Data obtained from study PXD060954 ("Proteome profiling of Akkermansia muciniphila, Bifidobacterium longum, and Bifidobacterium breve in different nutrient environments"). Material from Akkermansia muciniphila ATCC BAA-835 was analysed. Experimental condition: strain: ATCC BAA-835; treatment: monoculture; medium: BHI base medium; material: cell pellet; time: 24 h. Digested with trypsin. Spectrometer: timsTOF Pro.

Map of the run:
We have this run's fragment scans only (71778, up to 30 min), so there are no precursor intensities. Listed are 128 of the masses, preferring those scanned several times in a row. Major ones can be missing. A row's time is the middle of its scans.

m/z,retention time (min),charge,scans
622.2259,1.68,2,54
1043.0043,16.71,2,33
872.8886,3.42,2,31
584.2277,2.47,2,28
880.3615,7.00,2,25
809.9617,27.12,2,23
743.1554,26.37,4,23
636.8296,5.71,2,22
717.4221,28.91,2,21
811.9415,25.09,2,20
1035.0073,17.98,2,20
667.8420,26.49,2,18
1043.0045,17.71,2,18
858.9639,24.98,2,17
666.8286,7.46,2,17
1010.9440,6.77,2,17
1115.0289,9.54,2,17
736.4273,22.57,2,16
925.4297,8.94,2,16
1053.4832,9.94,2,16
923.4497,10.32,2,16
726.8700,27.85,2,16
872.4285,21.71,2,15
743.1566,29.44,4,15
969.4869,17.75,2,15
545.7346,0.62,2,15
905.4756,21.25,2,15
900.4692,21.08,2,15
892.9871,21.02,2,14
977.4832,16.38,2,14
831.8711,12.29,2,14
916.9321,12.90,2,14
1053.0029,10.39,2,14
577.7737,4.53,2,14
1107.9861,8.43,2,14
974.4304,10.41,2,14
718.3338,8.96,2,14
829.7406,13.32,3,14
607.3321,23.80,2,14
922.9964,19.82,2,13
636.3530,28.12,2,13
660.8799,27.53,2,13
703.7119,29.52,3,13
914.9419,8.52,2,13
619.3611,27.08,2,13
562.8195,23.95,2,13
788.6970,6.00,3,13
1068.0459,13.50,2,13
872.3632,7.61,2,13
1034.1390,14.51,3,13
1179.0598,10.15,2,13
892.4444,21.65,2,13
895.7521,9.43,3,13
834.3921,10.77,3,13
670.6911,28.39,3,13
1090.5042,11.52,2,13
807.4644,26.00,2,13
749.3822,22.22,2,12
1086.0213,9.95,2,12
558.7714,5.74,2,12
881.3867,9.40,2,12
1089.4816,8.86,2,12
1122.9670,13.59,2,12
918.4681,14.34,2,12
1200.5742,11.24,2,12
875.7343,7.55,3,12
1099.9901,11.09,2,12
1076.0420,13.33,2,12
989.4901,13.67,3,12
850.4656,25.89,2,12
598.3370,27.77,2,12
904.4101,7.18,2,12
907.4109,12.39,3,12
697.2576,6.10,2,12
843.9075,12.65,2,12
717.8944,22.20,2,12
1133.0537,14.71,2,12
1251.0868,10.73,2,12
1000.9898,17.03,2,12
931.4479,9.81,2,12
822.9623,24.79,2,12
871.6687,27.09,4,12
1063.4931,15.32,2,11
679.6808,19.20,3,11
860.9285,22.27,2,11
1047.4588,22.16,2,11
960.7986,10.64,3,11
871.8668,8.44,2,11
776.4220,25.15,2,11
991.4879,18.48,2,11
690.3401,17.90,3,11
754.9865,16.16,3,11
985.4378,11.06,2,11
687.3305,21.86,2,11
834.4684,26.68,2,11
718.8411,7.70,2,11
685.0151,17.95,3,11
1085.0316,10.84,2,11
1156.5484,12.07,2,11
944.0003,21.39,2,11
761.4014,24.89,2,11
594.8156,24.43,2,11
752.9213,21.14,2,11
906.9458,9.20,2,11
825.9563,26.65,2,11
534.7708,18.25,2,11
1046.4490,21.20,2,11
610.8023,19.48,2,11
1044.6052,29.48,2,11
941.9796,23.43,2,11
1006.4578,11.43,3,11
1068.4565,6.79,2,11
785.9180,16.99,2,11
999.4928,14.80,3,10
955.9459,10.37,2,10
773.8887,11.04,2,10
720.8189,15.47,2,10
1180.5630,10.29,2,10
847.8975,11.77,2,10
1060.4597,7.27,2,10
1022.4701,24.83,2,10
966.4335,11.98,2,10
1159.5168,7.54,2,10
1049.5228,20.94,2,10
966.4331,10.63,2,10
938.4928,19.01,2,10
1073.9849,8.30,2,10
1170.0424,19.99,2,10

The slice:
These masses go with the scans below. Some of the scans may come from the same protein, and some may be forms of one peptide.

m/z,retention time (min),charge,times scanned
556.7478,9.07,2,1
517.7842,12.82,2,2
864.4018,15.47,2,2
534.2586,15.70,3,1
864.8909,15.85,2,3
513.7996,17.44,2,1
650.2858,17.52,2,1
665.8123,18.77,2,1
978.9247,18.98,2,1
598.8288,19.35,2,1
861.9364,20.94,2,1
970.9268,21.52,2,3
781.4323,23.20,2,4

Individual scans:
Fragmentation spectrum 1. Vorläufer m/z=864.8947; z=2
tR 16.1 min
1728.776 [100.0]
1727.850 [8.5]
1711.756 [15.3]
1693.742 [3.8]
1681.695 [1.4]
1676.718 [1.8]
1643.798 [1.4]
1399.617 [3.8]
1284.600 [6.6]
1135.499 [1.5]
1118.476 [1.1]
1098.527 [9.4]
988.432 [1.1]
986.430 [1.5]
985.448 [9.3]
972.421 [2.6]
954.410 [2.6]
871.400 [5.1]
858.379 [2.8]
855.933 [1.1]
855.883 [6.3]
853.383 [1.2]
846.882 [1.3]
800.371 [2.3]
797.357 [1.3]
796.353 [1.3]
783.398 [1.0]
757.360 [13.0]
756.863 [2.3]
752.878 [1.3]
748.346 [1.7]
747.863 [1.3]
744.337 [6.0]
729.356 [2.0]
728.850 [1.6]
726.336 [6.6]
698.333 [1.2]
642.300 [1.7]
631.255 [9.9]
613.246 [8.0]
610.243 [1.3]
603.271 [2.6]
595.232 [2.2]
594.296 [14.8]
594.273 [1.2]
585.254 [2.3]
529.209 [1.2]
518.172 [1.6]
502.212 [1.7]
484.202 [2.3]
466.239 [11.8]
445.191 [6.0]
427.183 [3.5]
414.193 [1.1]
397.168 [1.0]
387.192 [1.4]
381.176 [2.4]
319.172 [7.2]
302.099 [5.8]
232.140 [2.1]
Putative peptide: ESLN[Deamidated]GELNNYQFSGR
Confidence: 0.99
Source protein: Glycoside hydrolase family 31 (Amuc_1008, B2UQU9)
Labelled peaks: 232.140 (y2), 302.099 (internal-N[Deamidated]GE), 319.172 (y3), 427.183 (b4-H2O), 445.191 (b4), 466.239 (y4), 484.202 (b5-H2O), 502.212 (b5), 594.296 (y5), 613.246 (b6-H2O), 631.255 (b6), 726.336 (b7-H2O), 744.337 (b7), 748.346 (y13-NH3^2+), 756.863 (y13^2+), 757.360 (y6), 800.371 (y14^2+), 853.383 (y7-H2O), 855.883 (precursor-H2O^2+), 858.379 (b8), 871.400 (y7), 954.410 (b9-H2O), 972.421 (b9), 985.448 (y8), 1098.527 (y9), 1284.600 (y11), 1399.617 (y12), 1728.776 (precursor)

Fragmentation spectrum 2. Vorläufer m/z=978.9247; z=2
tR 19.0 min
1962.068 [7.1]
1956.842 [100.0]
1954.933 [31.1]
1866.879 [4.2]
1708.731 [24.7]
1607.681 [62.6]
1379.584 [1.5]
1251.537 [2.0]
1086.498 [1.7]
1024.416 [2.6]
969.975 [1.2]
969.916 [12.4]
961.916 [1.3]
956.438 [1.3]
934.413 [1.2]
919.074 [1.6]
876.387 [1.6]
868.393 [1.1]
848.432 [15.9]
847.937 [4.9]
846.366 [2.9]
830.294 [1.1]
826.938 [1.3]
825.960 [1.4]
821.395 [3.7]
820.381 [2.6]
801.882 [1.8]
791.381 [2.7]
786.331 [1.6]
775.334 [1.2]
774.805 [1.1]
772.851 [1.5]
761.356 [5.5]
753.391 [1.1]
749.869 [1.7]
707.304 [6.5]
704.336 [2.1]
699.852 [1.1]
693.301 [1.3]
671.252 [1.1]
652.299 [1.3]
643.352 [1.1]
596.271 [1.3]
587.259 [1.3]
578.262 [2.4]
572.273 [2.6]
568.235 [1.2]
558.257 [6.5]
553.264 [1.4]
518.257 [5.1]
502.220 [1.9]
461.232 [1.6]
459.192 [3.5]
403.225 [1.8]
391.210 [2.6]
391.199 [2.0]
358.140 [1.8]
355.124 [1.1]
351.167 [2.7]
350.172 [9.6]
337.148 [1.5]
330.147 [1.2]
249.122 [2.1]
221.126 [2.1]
Putative peptide: TFTPMELNM[Oxidation]DGWGANEK
Confidence: 0.99
Source protein: Glycoside hydrolase family 31 (Amuc_1008, B2UQU9)
Labelled peaks: 221.126 (a2), 249.122 (b2), 330.147 (internal-TPM), 350.172 (b3), 358.140 (internal-PME), 459.192 (internal-TPME), 461.232 (y4), 518.257 (y5), 578.262 (b5), 704.336 (y6), 707.304 (b6), 761.356 (y7), 820.381 (b7), 846.366 (y15-NH3^2+), 876.387 (y8), 969.916 (precursor-H2O^2+), 1379.584 (y12), 1607.681 (y14), 1708.731 (y15), 1956.842 (precursor)

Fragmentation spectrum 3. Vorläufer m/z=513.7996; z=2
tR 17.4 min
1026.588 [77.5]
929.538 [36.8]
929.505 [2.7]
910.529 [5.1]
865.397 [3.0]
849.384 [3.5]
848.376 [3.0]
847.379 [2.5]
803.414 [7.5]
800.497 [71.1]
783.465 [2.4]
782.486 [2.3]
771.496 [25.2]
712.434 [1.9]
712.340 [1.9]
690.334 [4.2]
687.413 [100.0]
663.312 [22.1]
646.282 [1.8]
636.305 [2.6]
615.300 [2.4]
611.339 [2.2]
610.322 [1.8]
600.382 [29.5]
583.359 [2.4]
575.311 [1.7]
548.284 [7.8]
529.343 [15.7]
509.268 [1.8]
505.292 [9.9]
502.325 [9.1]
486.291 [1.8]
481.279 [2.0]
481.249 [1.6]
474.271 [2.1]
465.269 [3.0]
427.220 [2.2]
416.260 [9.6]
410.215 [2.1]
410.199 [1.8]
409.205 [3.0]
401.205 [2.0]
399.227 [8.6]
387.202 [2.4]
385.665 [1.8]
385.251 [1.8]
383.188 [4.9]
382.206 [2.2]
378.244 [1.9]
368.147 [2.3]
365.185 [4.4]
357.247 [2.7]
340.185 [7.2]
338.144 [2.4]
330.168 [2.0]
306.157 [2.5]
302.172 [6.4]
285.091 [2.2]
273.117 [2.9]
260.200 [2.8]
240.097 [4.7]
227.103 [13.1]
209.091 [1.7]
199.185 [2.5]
Putative peptide: PEISALLQR
Confidence: 0.99
Source protein: Glycoside hydrolase family 31 (Amuc_1008, B2UQU9)
Labelled peaks: 209.091 (b2-H2O), 227.103 (b2), 330.168 (internal-EIS), 340.185 (b3), 399.227 (y3-NH3), 401.205 (internal-EISA), 409.205 (b4-H2O), 416.260 (y3), 427.220 (b4), 465.269 (y8^2+), 505.292 (precursor-NH3^2+), 529.343 (y4), 583.359 (y5-NH3), 600.382 (y5), 611.339 (b6), 687.413 (y6), 782.486 (y7-H2O), 783.465 (y7-NH3), 800.497 (y7), 929.538 (y8), 1026.588 (precursor)

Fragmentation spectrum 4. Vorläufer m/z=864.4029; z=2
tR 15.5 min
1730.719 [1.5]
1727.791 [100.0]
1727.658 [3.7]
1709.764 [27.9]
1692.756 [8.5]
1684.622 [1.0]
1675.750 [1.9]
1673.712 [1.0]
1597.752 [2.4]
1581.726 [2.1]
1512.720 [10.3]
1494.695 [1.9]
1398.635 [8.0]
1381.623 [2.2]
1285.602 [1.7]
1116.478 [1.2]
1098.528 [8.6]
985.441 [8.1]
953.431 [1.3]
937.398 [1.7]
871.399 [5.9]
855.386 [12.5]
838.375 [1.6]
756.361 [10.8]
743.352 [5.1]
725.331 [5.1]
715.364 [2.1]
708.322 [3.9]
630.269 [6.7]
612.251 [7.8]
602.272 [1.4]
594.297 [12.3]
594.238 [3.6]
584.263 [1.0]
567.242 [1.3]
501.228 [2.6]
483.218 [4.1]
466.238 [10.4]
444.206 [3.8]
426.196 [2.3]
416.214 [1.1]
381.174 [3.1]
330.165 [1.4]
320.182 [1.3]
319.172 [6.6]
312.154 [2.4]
Relative to scan 1, this peptide measures about 0.98 Da lighter. The peaks in common include that scan's y3, y4, y5, y7, y8 and y9. Moved by the same mass: scan 1's b4 to 444.206, b5 to 501.228, b6 to 630.269, b7 to 743.352, y12 to 1398.635.
Putative peptide: ESLNGELNNYQFSGR
Confidence: 0.99
Source protein: Glycoside hydrolase family 31 (Amuc_1008, B2UQU9)
Labelled peaks: 312.154 (b3-H2O), 319.172 (y3), 330.165 (b3), 416.214 (a4), 426.196 (b4-H2O), 444.206 (b4), 466.238 (y4), 483.218 (b5-H2O), 501.228 (b5), 594.297 (y5), 602.272 (a6), 630.269 (b6), 743.352 (b7), 756.361 (y13^2+), 855.386 (precursor-H2O^2+), 871.399 (y7), 953.431 (b9-H2O), 985.441 (y8), 1098.528 (y9), 1398.635 (y12), 1494.695 (y13-NH3), 1581.726 (y14-NH3), 1727.791 (precursor)

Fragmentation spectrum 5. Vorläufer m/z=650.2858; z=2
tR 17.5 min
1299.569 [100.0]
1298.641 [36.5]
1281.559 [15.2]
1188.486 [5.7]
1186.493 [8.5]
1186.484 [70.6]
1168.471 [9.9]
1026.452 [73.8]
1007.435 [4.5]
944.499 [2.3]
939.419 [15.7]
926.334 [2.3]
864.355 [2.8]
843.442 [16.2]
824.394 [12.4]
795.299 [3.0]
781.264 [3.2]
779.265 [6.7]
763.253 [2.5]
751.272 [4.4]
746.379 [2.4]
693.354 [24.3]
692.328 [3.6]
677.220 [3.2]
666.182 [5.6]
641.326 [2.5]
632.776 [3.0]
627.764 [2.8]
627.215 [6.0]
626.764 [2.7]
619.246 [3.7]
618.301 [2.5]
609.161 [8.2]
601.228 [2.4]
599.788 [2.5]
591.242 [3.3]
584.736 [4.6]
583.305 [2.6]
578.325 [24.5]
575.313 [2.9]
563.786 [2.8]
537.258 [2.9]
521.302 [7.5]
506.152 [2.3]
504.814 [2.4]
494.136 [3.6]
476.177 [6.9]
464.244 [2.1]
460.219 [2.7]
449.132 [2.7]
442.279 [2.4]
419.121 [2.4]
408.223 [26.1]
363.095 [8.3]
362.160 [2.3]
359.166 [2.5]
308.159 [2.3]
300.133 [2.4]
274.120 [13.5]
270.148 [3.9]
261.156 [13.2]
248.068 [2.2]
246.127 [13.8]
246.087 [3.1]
Putative peptide: IC[Carbamidomethyl]SDMDGIFGGK
Confidence: 0.99
Source protein: Glycoside hydrolase family 31 (Amuc_1008, B2UQU9)
Labelled peaks: 246.127 (a2), 248.068 (internal-C[Carbamidomethyl]S), 261.156 (y3), 274.120 (b2), 363.095 (internal-C[Carbamidomethyl]SD), 408.223 (y4), 419.121 (internal-DMDG), 449.132 (internal-SDMD), 476.177 (b4), 494.136 (internal-C[Carbamidomethyl]SDM), 521.302 (y5), 578.325 (y6), 584.736 (y11-H2O^2+), 693.354 (y7), 751.272 (a7), 779.265 (b7), 824.394 (y8), 939.419 (y9), 1026.452 (y10), 1168.471 (y11-H2O), 1186.484 (y11), 1299.569 (precursor)

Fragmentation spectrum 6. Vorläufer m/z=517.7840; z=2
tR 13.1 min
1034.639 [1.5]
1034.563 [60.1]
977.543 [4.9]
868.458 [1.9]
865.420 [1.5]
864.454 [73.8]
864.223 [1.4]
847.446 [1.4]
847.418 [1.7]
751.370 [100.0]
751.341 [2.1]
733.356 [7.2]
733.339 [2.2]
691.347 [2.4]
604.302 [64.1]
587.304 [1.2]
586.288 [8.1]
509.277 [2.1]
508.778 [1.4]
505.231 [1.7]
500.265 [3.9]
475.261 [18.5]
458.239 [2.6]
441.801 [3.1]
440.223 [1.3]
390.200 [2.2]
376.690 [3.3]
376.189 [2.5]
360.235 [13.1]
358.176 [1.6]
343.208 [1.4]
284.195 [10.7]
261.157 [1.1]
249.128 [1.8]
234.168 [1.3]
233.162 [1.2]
Putative peptide: GILFEDGKR
Confidence: 0.99
Source protein: Glycoside hydrolase family 31 (Amuc_1008, B2UQU9)
Labelled peaks: 233.162 (internal-LF-CO), 261.157 (internal-LF), 284.195 (b3), 343.208 (y3-NH3), 360.235 (y3), 376.189 (y6^2+), 390.200 (internal-LFE), 475.261 (y4), 505.231 (internal-LFED), 508.778 (precursor-H2O^2+), 586.288 (y5-H2O), 604.302 (y5), 733.356 (y6-H2O), 751.370 (y6), 864.454 (y7), 977.543 (y8), 1034.563 (precursor)

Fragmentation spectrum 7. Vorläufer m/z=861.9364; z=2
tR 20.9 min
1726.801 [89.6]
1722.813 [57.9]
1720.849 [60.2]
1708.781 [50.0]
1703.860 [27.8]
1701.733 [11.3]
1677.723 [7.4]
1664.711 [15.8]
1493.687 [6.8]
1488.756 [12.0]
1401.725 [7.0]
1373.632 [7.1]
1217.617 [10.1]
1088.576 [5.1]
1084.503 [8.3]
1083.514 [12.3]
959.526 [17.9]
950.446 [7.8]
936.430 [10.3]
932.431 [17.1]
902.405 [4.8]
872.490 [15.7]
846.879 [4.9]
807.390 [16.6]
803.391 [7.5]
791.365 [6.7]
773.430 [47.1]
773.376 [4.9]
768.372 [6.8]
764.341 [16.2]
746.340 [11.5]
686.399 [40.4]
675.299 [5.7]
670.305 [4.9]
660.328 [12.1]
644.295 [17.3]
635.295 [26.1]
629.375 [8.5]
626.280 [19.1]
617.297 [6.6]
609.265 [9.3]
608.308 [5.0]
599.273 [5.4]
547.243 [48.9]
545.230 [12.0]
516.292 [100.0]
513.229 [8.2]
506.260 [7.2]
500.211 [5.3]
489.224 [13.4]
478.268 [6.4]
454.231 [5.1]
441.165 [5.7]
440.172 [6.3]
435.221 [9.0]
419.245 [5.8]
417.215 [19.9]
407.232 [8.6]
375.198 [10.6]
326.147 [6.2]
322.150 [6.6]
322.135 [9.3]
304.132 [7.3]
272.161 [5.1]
Putative peptide: AYSIAEESVSGLPMIR
Confidence: 0.99
Source protein: Glycoside hydrolase family 31 (Amuc_1008, B2UQU9)
Labelled peaks: 272.161 (internal-SIA), 304.132 (b3-H2O), 322.135 (b3), 417.215 (b4-H2O), 419.245 (y3), 435.221 (b4), 506.260 (b5), 516.292 (y4), 617.297 (b6-H2O), 629.375 (y5), 635.295 (b6), 686.399 (y6), 746.340 (b7-H2O), 764.341 (b7), 773.430 (y7), 872.490 (y8), 932.431 (b9-H2O), 950.446 (b9), 959.526 (y9), 1088.576 (y10), 1217.617 (y11), 1401.725 (y13), 1488.756 (y14)

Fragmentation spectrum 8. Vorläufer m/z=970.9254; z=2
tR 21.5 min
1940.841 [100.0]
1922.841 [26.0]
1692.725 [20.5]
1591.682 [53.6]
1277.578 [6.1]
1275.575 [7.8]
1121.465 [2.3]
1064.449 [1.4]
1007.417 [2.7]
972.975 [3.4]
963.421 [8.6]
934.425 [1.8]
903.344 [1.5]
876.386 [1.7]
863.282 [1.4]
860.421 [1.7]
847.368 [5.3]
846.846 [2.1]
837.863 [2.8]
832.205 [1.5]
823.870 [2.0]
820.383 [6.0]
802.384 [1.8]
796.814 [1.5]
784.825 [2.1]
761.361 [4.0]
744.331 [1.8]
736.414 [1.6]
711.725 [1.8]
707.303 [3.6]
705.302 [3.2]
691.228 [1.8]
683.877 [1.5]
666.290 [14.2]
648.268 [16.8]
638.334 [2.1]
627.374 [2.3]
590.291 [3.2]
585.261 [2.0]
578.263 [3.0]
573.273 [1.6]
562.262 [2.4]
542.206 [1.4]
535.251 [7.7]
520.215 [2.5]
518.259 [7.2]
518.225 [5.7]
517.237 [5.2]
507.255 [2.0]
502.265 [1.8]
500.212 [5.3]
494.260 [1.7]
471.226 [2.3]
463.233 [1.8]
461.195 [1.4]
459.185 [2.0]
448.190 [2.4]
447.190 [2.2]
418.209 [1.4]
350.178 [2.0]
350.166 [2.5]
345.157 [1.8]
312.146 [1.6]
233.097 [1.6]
Against scan 2, the neutral mass is about 16.00 Da lighter. The peaks in common include scan 2's b3, b5, b6, b7, y5, y7 and y8. Moved by the same mass: scan 2's y14 to 1591.682, y15 to 1692.725.
Putative peptide: TFTPMELNMDGWGANEK
Confidence: 0.99
Source protein: Glycoside hydrolase family 31 (Amuc_1008, B2UQU9)
Labelled peaks: 350.166 (b3), 459.185 (internal-TPME), 471.226 (internal-PMEL), 518.259 (y5), 578.263 (b5), 707.303 (b6), 744.331 (y7-NH3), 761.361 (y7), 802.384 (b7-H2O), 820.383 (b7), 837.863 (y15-H2O^2+), 876.386 (y8), 934.425 (b8), 1007.417 (y9), 1121.465 (y10), 1591.682 (y14), 1692.725 (y15), 1940.841 (precursor)

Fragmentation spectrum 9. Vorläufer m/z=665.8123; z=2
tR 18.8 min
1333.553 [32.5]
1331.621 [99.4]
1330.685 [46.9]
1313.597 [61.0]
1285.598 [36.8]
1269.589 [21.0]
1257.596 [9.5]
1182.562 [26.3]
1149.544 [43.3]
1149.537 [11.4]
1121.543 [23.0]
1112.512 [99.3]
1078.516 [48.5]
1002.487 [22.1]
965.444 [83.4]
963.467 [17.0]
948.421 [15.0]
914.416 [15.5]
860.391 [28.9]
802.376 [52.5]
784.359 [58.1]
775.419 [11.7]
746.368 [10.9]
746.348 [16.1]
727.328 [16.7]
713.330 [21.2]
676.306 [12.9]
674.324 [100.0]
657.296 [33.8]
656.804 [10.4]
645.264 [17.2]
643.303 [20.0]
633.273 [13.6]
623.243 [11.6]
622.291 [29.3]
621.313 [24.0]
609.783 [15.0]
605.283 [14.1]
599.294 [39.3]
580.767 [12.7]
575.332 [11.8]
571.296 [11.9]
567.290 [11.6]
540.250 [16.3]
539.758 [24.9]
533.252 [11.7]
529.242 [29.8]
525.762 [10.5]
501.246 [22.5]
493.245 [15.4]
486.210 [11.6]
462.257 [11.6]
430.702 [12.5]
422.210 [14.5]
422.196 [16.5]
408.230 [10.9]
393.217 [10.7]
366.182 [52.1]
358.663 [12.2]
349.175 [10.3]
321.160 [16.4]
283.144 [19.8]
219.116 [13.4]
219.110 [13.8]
Putative peptide: FAFYQGHLNAY
Confidence: 0.99
Source protein: Glycoside hydrolase family 31 (Amuc_1008, B2UQU9)
Labelled peaks: 219.110 (b2), 366.182 (b3), 422.210 (internal-GHLN), 486.210 (internal-YQGH), 501.246 (a4), 529.242 (b4), 539.758 (b9^2+), 656.804 (precursor-H2O^2+), 657.296 (b5), 674.324 (y6), 802.376 (y7), 948.421 (y8-NH3), 965.444 (y8), 1078.516 (b9), 1112.512 (y9), 1121.543 (a10), 1149.544 (b10)

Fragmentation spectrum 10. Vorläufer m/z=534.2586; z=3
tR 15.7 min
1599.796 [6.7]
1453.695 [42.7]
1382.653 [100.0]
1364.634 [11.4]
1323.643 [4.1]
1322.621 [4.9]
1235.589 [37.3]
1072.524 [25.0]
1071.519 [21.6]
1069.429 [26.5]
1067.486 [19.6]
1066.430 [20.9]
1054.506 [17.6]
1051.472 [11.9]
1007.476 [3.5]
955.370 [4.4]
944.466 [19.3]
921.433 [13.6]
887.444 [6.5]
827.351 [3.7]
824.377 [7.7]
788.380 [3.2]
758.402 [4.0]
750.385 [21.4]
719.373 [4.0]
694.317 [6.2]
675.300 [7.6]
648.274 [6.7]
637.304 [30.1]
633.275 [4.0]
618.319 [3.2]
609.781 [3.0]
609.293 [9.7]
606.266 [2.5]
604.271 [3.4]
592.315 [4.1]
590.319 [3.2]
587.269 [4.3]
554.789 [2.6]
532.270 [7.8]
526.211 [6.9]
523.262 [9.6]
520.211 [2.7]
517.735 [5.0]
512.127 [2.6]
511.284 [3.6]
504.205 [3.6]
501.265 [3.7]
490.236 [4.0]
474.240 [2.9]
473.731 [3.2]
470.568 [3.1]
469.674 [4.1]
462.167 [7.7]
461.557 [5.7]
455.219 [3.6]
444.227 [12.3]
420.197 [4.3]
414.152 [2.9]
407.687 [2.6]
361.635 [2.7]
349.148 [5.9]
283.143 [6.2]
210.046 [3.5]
Against scan 9, this peptide measures about 270.14 Da heavier. Moved by the same mass: that scan's y6 to 944.466 (y8 here), y7 to 1072.524 (y9 here), y8 to 1235.589 (y10 here), y9 to 1382.653 (y11 here).
Putative peptide: FAFYQGHLNAYNR
Confidence: 0.99
Source protein: Glycoside hydrolase family 31 (Amuc_1008, B2UQU9)
Labelled peaks: 349.148 (internal-YQG), 444.227 (y7^2+), 461.557 (y11^3+), 473.731 (b8-H2O^2+), 523.262 (y4), 609.781 (y10-NH3^2+), 637.304 (y5), 750.385 (y6), 887.444 (y7), 944.466 (y8), 1072.524 (y9), 1235.589 (y10), 1382.653 (y11), 1453.695 (y12)

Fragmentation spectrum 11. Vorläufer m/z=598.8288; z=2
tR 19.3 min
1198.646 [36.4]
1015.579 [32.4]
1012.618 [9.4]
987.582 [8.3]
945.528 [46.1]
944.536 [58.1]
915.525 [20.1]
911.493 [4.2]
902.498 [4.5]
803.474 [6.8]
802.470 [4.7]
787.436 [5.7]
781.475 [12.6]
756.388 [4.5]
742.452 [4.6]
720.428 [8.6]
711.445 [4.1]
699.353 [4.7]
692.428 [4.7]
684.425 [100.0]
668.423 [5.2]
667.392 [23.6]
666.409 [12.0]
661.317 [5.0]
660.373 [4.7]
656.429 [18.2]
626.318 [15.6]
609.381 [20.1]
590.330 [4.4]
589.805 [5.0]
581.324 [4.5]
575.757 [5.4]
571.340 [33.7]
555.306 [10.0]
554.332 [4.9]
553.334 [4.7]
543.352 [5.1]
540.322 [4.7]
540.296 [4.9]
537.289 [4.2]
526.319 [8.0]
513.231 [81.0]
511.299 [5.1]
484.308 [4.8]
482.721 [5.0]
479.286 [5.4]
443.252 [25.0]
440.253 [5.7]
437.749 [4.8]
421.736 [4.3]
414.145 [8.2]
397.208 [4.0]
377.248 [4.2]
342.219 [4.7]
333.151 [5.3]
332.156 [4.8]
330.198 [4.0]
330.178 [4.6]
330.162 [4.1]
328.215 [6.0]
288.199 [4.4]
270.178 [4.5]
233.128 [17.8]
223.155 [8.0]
Putative peptide: LKSELLPYAY
Confidence: 0.99
Source protein: Glycoside hydrolase family 31 (Amuc_1008, B2UQU9)
Labelled peaks: 330.162 (internal-SEL), 332.156 (internal-PYA), 440.253 (b4-H2O), 513.231 (y4), 553.334 (b5-H2O), 571.340 (b5), 626.318 (y5), 656.429 (a6), 666.409 (b6-H2O), 667.392 (b6-NH3), 684.425 (b6), 781.475 (b7), 944.536 (b8), 987.582 (a9), 1015.579 (b9)

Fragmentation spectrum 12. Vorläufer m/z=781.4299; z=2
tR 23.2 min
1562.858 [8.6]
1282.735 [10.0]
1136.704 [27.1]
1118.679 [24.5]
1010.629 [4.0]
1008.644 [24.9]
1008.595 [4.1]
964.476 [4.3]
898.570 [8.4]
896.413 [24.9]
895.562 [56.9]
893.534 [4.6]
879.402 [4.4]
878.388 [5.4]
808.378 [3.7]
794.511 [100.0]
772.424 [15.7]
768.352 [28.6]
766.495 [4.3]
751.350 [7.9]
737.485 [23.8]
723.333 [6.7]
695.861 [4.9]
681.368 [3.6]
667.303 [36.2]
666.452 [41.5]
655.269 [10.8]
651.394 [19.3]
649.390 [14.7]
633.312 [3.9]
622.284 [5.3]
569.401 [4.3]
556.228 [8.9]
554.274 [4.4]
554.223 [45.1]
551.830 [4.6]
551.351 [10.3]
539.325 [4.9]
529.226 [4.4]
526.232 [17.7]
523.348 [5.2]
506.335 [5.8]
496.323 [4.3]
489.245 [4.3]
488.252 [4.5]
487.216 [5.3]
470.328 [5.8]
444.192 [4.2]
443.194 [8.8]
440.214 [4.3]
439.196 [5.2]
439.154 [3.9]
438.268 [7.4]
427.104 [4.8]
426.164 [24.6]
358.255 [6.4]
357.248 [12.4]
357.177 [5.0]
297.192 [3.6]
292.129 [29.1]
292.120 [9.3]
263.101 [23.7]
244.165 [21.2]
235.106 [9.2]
Putative peptide: DFYQLTGAPVLLPK
Confidence: 0.99
Source protein: Glycoside hydrolase family 31 (Amuc_1008, B2UQU9)
Labelled peaks: 235.106 (a2), 244.165 (y2), 263.101 (b2), 292.129 (internal-YQ), 357.248 (y3), 426.164 (b3), 439.196 (internal-FYQ), 470.328 (y4), 554.223 (b4), 569.401 (y5), 666.452 (y6), 667.303 (b5), 737.485 (y7), 768.352 (b6), 772.424 (precursor-H2O^2+), 794.511 (y8), 895.562 (y9), 896.413 (b8), 1008.644 (y10), 1118.679 (y11-H2O), 1136.704 (y11), 1282.735 (y12-NH3)

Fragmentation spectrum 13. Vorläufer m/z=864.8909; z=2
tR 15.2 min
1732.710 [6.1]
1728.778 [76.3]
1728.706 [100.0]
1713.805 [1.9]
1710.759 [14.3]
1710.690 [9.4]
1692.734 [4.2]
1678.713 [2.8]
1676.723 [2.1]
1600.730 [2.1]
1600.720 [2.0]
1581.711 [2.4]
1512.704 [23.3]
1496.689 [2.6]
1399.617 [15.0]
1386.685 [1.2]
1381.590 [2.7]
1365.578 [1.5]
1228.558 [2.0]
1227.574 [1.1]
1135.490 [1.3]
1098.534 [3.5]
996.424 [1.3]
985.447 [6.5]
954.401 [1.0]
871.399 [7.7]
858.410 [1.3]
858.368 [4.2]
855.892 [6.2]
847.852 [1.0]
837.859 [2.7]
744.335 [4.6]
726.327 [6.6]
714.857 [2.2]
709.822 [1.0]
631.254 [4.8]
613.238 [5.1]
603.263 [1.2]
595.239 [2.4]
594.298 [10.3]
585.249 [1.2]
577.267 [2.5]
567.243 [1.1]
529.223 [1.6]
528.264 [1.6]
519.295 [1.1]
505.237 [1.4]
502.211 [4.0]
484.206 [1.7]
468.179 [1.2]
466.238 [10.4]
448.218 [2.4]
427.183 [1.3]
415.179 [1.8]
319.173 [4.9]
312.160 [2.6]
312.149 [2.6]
The same precursor as scan 1. Shared peaks include scan 1's b8, y3, y4, y5, y7, y8, y9 and y12.
Putative peptide: ESLN[Deamidated]GELNNYQFSGR
Confidence: 0.98
Source protein: Glycoside hydrolase family 31 (Amuc_1008, B2UQU9)
Labelled peaks: 312.160 (b3-H2O), 319.173 (y3), 415.179 (internal-LN[Deamidated]GE), 427.183 (b4-H2O), 466.238 (y4), 484.206 (b5-H2O), 502.211 (b5), 505.237 (internal-LNNY), 577.267 (y5-NH3), 594.298 (y5), 603.263 (a6), 613.238 (b6-H2O), 631.254 (b6), 726.327 (b7-H2O), 744.335 (b7), 855.892 (precursor-H2O^2+), 858.368 (b8), 871.399 (y7), 954.401 (b9-H2O), 985.447 (y8), 1098.534 (y9), 1135.490 (b10), 1227.574 (y10), 1381.590 (y12-H2O), 1399.617 (y12), 1512.704 (y13), 1581.711 (y14-H2O), 1728.778 (precursor)

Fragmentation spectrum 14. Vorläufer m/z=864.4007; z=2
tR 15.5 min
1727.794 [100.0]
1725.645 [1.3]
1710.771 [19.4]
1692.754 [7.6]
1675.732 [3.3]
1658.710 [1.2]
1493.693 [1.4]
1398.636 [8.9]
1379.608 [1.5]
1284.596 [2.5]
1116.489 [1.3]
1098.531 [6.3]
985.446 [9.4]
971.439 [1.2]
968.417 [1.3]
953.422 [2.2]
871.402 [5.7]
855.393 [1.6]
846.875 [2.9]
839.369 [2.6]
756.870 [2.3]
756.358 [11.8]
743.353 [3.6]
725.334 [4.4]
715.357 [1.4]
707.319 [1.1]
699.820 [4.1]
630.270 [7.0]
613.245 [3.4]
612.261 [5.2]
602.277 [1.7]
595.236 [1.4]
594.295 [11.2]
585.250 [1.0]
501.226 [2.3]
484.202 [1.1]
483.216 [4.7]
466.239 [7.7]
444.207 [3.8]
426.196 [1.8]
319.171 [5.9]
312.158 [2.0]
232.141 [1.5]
Same precursor as scan 4 and at about the same time. Shared peaks include that scan's y3, y4, y5, y7, y8, y9, y12 and y13^2+.
Putative peptide: ESLNGELNNYQFSGR
Confidence: 0.99
Source protein: Glycoside hydrolase family 31 (Amuc_1008, B2UQU9)
Labelled peaks: 232.141 (y2), 312.158 (b3-H2O), 319.171 (y3), 426.196 (b4-H2O), 444.207 (b4), 466.239 (y4), 483.216 (b5-H2O), 484.202 (b5-NH3), 501.226 (b5), 594.295 (y5), 602.277 (a6), 612.261 (b6-H2O), 613.245 (b6-NH3), 630.270 (b6), 699.820 (y12^2+), 715.357 (a7), 743.353 (b7), 756.358 (y13^2+), 855.393 (precursor-H2O^2+), 871.402 (y7), 953.422 (b9-H2O), 968.417 (y8-NH3), 971.439 (b9), 985.446 (y8), 1098.531 (y9), 1116.489 (b10-H2O), 1284.596 (y11), 1398.636 (y12), 1727.794 (precursor)

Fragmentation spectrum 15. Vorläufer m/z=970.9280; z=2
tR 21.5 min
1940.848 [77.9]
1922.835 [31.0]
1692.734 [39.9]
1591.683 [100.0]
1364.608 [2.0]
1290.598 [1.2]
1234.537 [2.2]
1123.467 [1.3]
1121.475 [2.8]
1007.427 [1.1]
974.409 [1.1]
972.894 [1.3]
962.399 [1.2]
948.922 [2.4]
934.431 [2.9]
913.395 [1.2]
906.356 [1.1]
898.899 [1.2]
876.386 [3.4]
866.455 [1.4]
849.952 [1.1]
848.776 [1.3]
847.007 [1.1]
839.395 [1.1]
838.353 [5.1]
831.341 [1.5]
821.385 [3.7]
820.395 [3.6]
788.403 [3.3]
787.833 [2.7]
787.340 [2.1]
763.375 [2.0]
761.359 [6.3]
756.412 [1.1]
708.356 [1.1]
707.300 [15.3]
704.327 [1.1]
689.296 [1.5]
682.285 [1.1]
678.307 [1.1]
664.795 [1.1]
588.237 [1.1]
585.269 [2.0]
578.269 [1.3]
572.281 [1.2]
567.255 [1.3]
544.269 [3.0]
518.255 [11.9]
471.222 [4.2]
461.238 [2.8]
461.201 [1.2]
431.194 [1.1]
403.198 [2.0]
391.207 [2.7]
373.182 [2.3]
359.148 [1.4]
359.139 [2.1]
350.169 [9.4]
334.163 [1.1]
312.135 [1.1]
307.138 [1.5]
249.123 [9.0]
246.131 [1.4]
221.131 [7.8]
The same precursor as scan 8 and at about the same time. Recurring here: scan 8's b8, y5, y7, y8, y9, y10, y14 and y15.
Putative peptide: TFTPMELNMDGWGANEK
Confidence: 0.99
Source protein: Glycoside hydrolase family 31 (Amuc_1008, B2UQU9)
Labelled peaks: 221.131 (a2), 249.123 (b2), 350.169 (b3), 461.238 (y4), 518.255 (y5), 578.269 (b5), 585.269 (internal-PMELN), 689.296 (b6-H2O), 704.327 (y6), 707.300 (b6), 761.359 (y7), 787.340 (y14-H2O^2+), 787.833 (y14-NH3^2+), 820.395 (b7), 838.353 (y15-NH3^2+), 876.386 (y8), 934.431 (b8), 962.399 (precursor-NH3^2+), 1007.427 (y9), 1121.475 (y10), 1234.537 (y11), 1591.683 (y14), 1692.734 (y15), 1940.848 (precursor)

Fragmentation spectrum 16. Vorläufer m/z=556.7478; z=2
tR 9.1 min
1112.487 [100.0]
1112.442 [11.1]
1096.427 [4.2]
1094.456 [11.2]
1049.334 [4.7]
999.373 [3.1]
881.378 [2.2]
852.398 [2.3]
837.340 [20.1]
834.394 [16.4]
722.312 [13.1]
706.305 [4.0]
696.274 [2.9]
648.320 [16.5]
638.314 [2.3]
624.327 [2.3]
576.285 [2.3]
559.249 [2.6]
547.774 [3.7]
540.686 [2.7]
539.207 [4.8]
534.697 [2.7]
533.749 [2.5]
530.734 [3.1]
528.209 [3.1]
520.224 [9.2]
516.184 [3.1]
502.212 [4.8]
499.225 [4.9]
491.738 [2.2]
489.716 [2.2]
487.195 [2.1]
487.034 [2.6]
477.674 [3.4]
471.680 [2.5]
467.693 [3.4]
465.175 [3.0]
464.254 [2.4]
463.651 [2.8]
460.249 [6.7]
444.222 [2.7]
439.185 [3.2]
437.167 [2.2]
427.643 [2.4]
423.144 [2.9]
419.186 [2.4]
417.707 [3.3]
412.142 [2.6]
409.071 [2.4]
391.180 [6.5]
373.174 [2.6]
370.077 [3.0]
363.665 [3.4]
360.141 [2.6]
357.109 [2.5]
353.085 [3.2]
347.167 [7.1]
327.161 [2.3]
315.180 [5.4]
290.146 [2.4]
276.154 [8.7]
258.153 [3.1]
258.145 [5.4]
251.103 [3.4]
Putative peptide: DYWKEDEK
Confidence: 0.99
Source protein: Glycoside hydrolase family 31 (Amuc_1008, B2UQU9)
Labelled peaks: 251.103 (a2), 258.145 (y2-H2O), 276.154 (y2), 373.174 (y3-H2O), 391.180 (y3), 417.707 (y6^2+), 444.222 (internal-WKE), 465.175 (b3), 499.225 (y7^2+), 502.212 (y4-H2O), 520.224 (y4), 559.249 (internal-WKED), 648.320 (y5), 722.312 (b5), 834.394 (y6), 837.340 (b6), 1112.487 (precursor)

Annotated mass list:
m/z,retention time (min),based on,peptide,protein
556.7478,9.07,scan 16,DYWKEDEK,Glycoside hydrolase family 31 (B2UQU9)
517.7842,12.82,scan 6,GILFEDGKR,Glycoside hydrolase family 31 (B2UQU9)
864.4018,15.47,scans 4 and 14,ESLNGELNNYQFSGR,Glycoside hydrolase family 31 (B2UQU9)
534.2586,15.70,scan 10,FAFYQGHLNAYNR,Glycoside hydrolase family 31 (B2UQU9)
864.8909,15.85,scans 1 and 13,ESLN[Deamidated]GELNNYQFSGR,Glycoside hydrolase family 31 (B2UQU9)
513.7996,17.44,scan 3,PEISALLQR,Glycoside hydrolase family 31 (B2UQU9)
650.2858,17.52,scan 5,IC[Carbamidomethyl]SDMDGIFGGK,Glycoside hydrolase family 31 (B2UQU9)
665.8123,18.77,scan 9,FAFYQGHLNAY,Glycoside hydrolase family 31 (B2UQU9)
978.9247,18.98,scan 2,TFTPMELNM[Oxidation]DGWGANEK,Glycoside hydrolase family 31 (B2UQU9)
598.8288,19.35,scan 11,LKSELLPYAY,Glycoside hydrolase family 31 (B2UQU9)
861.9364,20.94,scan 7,AYSIAEESVSGLPMIR,Glycoside hydrolase family 31 (B2UQU9)
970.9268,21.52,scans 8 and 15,TFTPMELNMDGWGANEK,Glycoside hydrolase family 31 (B2UQU9)
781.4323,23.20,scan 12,DFYQLTGAPVLLPK,Glycoside hydrolase family 31 (B2UQU9)

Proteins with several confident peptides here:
- Scans 1, 2, 3, 4, 5, 6, 7, 8, 9, 10, 11, 12, 13, 14, 15 and 16: 11 peptides of Glycoside hydrolase family 31 (Amuc_1008, B2UQU9). These scans cover residues 263-306, 319-333, 398-406, 502-513, 526-542 and 561-584 of its 1311 residues.